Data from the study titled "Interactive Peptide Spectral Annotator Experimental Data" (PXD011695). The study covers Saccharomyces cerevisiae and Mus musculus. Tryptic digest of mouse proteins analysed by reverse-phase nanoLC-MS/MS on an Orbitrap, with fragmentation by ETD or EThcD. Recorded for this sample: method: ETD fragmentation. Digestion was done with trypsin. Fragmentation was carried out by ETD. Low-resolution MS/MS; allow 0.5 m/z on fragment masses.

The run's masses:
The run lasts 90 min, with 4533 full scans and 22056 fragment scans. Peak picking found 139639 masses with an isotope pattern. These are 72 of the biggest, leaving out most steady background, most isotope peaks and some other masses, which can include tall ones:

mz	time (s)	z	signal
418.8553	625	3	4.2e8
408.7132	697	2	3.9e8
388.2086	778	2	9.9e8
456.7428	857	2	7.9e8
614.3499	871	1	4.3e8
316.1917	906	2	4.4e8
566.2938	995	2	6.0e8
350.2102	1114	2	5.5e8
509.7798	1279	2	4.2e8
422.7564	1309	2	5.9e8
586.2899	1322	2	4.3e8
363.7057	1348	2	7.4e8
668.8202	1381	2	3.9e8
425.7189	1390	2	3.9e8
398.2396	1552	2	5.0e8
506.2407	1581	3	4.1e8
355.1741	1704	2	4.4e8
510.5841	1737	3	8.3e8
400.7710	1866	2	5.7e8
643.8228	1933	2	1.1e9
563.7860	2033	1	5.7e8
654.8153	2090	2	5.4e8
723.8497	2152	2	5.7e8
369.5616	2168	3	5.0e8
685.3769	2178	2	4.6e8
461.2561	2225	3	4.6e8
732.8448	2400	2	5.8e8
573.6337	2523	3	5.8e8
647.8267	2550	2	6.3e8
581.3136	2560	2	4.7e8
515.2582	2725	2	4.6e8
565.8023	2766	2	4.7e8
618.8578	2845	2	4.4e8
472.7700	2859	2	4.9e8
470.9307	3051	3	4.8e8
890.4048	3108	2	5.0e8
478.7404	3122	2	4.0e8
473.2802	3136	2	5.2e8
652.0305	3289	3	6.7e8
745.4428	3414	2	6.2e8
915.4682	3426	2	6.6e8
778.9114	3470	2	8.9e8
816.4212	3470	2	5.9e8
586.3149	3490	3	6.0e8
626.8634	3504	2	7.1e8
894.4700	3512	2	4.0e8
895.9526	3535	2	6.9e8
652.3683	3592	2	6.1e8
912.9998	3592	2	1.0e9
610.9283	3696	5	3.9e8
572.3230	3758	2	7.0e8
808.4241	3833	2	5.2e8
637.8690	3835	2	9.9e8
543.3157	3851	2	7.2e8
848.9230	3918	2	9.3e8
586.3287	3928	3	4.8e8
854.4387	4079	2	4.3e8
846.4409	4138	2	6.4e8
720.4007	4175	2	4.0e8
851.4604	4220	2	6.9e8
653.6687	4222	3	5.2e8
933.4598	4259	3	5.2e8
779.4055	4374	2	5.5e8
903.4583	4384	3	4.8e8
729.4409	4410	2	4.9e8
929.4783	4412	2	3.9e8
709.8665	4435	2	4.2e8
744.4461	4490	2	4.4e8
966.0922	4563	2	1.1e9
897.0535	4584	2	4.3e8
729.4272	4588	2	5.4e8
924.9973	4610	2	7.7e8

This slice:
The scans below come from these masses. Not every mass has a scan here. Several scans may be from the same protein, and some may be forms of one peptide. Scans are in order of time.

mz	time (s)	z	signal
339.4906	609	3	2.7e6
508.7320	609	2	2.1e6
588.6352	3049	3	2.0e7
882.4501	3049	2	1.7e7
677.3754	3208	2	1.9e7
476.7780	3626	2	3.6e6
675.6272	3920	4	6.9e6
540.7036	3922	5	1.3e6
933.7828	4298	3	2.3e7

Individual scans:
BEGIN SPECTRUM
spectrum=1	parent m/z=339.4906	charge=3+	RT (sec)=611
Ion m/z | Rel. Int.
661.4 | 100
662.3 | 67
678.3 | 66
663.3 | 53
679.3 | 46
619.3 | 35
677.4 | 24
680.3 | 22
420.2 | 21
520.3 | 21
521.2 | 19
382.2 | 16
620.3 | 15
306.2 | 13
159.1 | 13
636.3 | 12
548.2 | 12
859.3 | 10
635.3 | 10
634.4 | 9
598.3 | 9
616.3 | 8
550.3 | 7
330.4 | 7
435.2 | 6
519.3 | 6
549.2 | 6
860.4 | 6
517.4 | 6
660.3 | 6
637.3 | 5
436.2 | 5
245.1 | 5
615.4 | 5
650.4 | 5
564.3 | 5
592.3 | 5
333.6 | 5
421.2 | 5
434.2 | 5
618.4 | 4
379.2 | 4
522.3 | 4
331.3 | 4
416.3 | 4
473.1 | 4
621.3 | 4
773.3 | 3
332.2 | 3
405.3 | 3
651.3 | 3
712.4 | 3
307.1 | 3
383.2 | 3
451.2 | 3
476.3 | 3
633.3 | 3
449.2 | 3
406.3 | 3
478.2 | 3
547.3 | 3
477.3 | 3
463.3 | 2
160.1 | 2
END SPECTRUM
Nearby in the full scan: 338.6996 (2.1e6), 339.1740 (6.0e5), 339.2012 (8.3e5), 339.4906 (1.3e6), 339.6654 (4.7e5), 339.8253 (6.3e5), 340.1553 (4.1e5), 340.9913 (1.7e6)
Call: QVHDTNM(+15.99)R (confidence 0.90)
Annotation:
159.1 z1+
306.2 z2+
382.2 c3+
420.2 z3+
521.2 z4+
598.3 c5+
636.3 z5+
773.3 z6+
859.3 c7+

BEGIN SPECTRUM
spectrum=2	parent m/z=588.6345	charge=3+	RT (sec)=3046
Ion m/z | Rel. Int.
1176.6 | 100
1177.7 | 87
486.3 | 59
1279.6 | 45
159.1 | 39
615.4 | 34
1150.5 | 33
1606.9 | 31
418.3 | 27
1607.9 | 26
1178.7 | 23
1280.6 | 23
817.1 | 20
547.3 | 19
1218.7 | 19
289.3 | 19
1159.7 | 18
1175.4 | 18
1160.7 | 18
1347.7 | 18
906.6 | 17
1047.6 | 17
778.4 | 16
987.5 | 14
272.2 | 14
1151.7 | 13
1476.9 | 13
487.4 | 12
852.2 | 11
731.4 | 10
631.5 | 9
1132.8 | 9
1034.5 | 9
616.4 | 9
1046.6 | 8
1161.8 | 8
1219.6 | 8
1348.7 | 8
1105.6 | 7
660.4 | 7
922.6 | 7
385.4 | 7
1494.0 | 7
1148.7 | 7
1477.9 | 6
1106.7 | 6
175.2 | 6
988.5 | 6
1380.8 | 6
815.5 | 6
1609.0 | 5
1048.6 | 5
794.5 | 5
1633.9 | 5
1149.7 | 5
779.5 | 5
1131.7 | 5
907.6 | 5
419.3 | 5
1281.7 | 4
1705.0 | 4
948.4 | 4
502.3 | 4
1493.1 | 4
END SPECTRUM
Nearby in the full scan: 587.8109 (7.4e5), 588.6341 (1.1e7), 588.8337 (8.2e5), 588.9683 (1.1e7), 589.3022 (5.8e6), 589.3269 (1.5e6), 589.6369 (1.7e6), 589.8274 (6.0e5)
Call: DREELAQQYETILR (confidence 0.99)
Annotation:
159.1 z1+
272.2 z2+
289.3 c2+
385.4 z3+
418.3 c3+
486.3 z4+
547.3 c4+
615.4 z5+
660.4 c5+
731.4 c6+
778.4 z6+
817.1 z13++
906.6 z7+
987.5 c8+
1034.5 z8+
1105.6 z9+
1150.5 c9+
1218.7 z10+
1279.6 c10+
1347.7 z11+
1380.8 c11+
1476.9 z12+
1606.9 c13+

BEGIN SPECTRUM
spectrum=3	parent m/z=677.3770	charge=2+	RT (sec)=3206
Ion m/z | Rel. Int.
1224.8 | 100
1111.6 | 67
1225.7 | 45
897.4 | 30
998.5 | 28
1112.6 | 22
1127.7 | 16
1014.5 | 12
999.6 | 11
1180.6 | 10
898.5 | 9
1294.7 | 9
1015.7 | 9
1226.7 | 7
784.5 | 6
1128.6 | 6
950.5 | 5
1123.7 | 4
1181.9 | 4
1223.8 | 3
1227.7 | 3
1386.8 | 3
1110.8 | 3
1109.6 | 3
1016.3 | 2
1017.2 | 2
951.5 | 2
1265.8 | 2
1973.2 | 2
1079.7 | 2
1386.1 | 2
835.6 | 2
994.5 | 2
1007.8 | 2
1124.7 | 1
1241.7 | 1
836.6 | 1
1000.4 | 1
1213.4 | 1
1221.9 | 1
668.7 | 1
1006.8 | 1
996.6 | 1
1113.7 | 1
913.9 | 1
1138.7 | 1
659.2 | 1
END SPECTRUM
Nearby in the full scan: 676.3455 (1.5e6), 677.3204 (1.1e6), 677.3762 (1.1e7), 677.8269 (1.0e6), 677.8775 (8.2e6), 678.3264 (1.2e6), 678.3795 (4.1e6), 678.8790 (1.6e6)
Call: PQITNPKAEVTR (confidence 0.90)
Annotation:
784.5 z7+
996.6 c9+
999.6 z9+

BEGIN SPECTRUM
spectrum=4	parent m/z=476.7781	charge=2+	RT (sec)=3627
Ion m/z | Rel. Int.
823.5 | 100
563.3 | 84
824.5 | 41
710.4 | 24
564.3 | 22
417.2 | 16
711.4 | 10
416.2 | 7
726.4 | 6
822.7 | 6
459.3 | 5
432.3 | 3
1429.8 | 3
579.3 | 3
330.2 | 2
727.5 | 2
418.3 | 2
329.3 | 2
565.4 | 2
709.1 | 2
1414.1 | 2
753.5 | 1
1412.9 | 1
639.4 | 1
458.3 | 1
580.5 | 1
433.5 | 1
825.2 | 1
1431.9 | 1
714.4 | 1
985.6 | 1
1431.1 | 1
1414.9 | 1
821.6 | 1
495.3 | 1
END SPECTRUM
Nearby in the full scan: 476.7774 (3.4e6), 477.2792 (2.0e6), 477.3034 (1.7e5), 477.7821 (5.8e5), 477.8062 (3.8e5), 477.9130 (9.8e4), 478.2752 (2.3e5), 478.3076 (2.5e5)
Call: ILFFSTPK (confidence 0.99)
Annotation:
329.3 z3+
416.2 z4+
563.3 z5+
710.4 z6+
823.5 z7+ or c7+

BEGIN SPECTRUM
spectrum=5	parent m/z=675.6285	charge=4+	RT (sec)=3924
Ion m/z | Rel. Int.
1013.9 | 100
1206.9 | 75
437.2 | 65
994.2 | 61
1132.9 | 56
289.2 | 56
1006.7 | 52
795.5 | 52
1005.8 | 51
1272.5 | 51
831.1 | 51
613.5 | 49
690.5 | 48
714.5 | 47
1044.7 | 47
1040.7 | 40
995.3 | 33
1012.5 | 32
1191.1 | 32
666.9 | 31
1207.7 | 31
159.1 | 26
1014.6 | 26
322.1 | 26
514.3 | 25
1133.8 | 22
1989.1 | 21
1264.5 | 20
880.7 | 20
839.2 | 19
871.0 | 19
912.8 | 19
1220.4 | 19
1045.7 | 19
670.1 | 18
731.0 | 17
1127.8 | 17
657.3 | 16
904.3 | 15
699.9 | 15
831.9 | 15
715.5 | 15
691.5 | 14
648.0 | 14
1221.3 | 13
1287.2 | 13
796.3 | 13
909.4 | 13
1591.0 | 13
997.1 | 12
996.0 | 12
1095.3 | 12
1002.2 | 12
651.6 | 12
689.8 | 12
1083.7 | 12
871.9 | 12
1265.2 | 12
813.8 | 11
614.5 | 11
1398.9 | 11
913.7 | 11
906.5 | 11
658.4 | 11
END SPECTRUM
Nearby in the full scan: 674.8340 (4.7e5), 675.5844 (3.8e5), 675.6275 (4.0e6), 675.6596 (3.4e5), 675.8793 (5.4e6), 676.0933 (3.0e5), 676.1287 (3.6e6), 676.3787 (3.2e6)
Call: RDKPVTVVQSIGTEVIGTLRPDYR (confidence 0.99)
Annotation:
159.1 z1+
289.2 c2+
322.1 z2+
437.2 z3+
514.3 c4+
613.5 c5+
690.5 z5+
699.9 c13++
714.5 c6+
731.0 z13++
831.1 z15++
871.0 c16++
994.2 z18++
1040.7 c9+
1044.7 z19++
1127.8 c10+
1132.9 c21++
1206.9 z22++
1264.5 z23++
1398.9 c13+

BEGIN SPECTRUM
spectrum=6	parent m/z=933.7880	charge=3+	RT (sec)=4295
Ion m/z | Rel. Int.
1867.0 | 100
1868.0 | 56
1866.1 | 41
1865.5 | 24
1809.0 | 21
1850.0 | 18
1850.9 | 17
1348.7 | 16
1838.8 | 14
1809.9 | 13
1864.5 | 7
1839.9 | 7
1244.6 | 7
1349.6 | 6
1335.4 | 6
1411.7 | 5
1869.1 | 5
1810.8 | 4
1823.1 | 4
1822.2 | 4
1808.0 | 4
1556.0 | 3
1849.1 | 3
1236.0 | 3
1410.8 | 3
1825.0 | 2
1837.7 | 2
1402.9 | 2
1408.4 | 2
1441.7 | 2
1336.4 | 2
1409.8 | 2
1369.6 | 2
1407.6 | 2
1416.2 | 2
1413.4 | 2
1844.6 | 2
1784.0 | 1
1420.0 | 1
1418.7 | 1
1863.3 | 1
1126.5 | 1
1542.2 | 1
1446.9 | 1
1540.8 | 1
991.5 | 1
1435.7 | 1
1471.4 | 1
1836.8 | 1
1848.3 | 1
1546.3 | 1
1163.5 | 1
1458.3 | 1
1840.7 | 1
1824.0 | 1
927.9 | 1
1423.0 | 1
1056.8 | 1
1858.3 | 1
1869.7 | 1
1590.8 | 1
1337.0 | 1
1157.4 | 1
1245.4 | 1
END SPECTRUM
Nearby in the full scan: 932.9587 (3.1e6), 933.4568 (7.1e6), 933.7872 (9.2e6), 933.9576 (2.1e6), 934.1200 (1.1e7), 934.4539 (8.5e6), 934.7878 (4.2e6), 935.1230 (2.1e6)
Call: AQEAM(+15.99)PATTGEDC(+57.02)LPLQGQEPLVISK (confidence 0.60)
Annotation:
1867.0 z17+

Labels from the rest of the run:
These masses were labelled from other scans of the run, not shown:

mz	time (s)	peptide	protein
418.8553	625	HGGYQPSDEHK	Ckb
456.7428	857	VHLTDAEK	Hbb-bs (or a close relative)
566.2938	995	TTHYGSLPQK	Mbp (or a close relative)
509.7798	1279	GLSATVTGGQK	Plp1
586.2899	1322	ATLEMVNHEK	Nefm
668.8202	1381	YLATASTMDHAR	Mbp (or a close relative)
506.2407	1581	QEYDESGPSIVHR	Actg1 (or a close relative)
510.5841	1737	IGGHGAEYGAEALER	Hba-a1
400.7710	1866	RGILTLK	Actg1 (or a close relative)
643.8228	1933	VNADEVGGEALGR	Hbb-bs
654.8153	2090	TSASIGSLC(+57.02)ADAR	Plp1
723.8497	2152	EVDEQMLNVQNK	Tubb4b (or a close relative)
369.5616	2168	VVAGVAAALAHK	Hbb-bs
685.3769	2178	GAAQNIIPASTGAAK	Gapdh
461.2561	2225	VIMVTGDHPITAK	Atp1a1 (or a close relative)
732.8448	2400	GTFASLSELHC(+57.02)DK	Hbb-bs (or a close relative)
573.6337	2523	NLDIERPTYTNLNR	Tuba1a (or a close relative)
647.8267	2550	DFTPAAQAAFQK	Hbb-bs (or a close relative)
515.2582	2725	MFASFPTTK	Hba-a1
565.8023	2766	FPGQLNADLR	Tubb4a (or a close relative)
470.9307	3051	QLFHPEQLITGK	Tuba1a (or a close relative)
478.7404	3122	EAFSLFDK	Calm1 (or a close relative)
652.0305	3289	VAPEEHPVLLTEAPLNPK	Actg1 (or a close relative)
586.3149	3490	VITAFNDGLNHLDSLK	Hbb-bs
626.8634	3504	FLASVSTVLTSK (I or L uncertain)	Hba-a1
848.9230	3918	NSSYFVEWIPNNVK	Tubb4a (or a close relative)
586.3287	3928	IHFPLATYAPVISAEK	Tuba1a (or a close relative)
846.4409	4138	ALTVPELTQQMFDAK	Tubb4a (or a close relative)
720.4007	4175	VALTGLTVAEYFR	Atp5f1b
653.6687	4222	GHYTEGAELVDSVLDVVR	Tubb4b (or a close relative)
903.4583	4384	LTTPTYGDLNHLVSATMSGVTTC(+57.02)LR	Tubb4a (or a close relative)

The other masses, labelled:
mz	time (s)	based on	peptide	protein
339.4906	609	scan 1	QVHDTNM(+15.99)R	Sv2a (or a close relative)
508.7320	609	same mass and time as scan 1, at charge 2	QVHDTNM(+15.99)R	Sv2a (or a close relative)
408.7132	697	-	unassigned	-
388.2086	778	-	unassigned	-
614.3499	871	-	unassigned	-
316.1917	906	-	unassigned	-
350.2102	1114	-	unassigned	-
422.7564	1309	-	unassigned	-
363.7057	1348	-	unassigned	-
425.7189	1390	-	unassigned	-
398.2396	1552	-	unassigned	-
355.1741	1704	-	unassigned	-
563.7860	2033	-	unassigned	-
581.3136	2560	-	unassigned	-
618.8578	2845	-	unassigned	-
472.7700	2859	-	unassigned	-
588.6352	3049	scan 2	DREELAQQYETILR	Sv2a
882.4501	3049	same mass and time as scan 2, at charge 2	DREELAQQYETILR	Sv2a
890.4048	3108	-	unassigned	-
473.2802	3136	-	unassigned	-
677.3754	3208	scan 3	PQITNPKAEVTR	-
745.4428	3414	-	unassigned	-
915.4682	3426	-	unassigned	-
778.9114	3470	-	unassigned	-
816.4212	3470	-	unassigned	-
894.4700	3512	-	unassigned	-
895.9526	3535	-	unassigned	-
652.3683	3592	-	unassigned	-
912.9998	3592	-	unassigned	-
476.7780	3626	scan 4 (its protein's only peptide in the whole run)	ILFFSTPK	Psmd8 (rests on one peptide)
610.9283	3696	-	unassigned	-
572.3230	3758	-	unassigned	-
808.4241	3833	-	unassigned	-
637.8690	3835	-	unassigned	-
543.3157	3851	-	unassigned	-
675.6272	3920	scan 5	RDKPVTVVQSIGTEVIGTLRPDYR	Hepacam
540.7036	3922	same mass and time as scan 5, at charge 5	RDKPVTVVQSIGTEVIGTLRPDYR	Hepacam
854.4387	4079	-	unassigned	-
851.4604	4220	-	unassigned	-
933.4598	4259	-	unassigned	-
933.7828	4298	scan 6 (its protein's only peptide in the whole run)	AQEAM(+15.99)PATTGEDC(+57.02)LPLQGQEPLVISK (uncertain)	Golga1, if the peptide is right (rests on one peptide)
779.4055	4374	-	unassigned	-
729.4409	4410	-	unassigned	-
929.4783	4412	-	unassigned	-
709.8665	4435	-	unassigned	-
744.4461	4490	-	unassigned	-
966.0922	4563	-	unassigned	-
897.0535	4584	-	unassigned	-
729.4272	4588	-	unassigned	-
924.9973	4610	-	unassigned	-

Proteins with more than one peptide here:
- Scans 1 and 2: 2 peptides of Synaptic vesicle glycoprotein 2A (Sv2a, Q9JIS5). These scans cover residues 144-157 and 376-383 of its 742 residues. 1 of the peptides could also come from a close relative.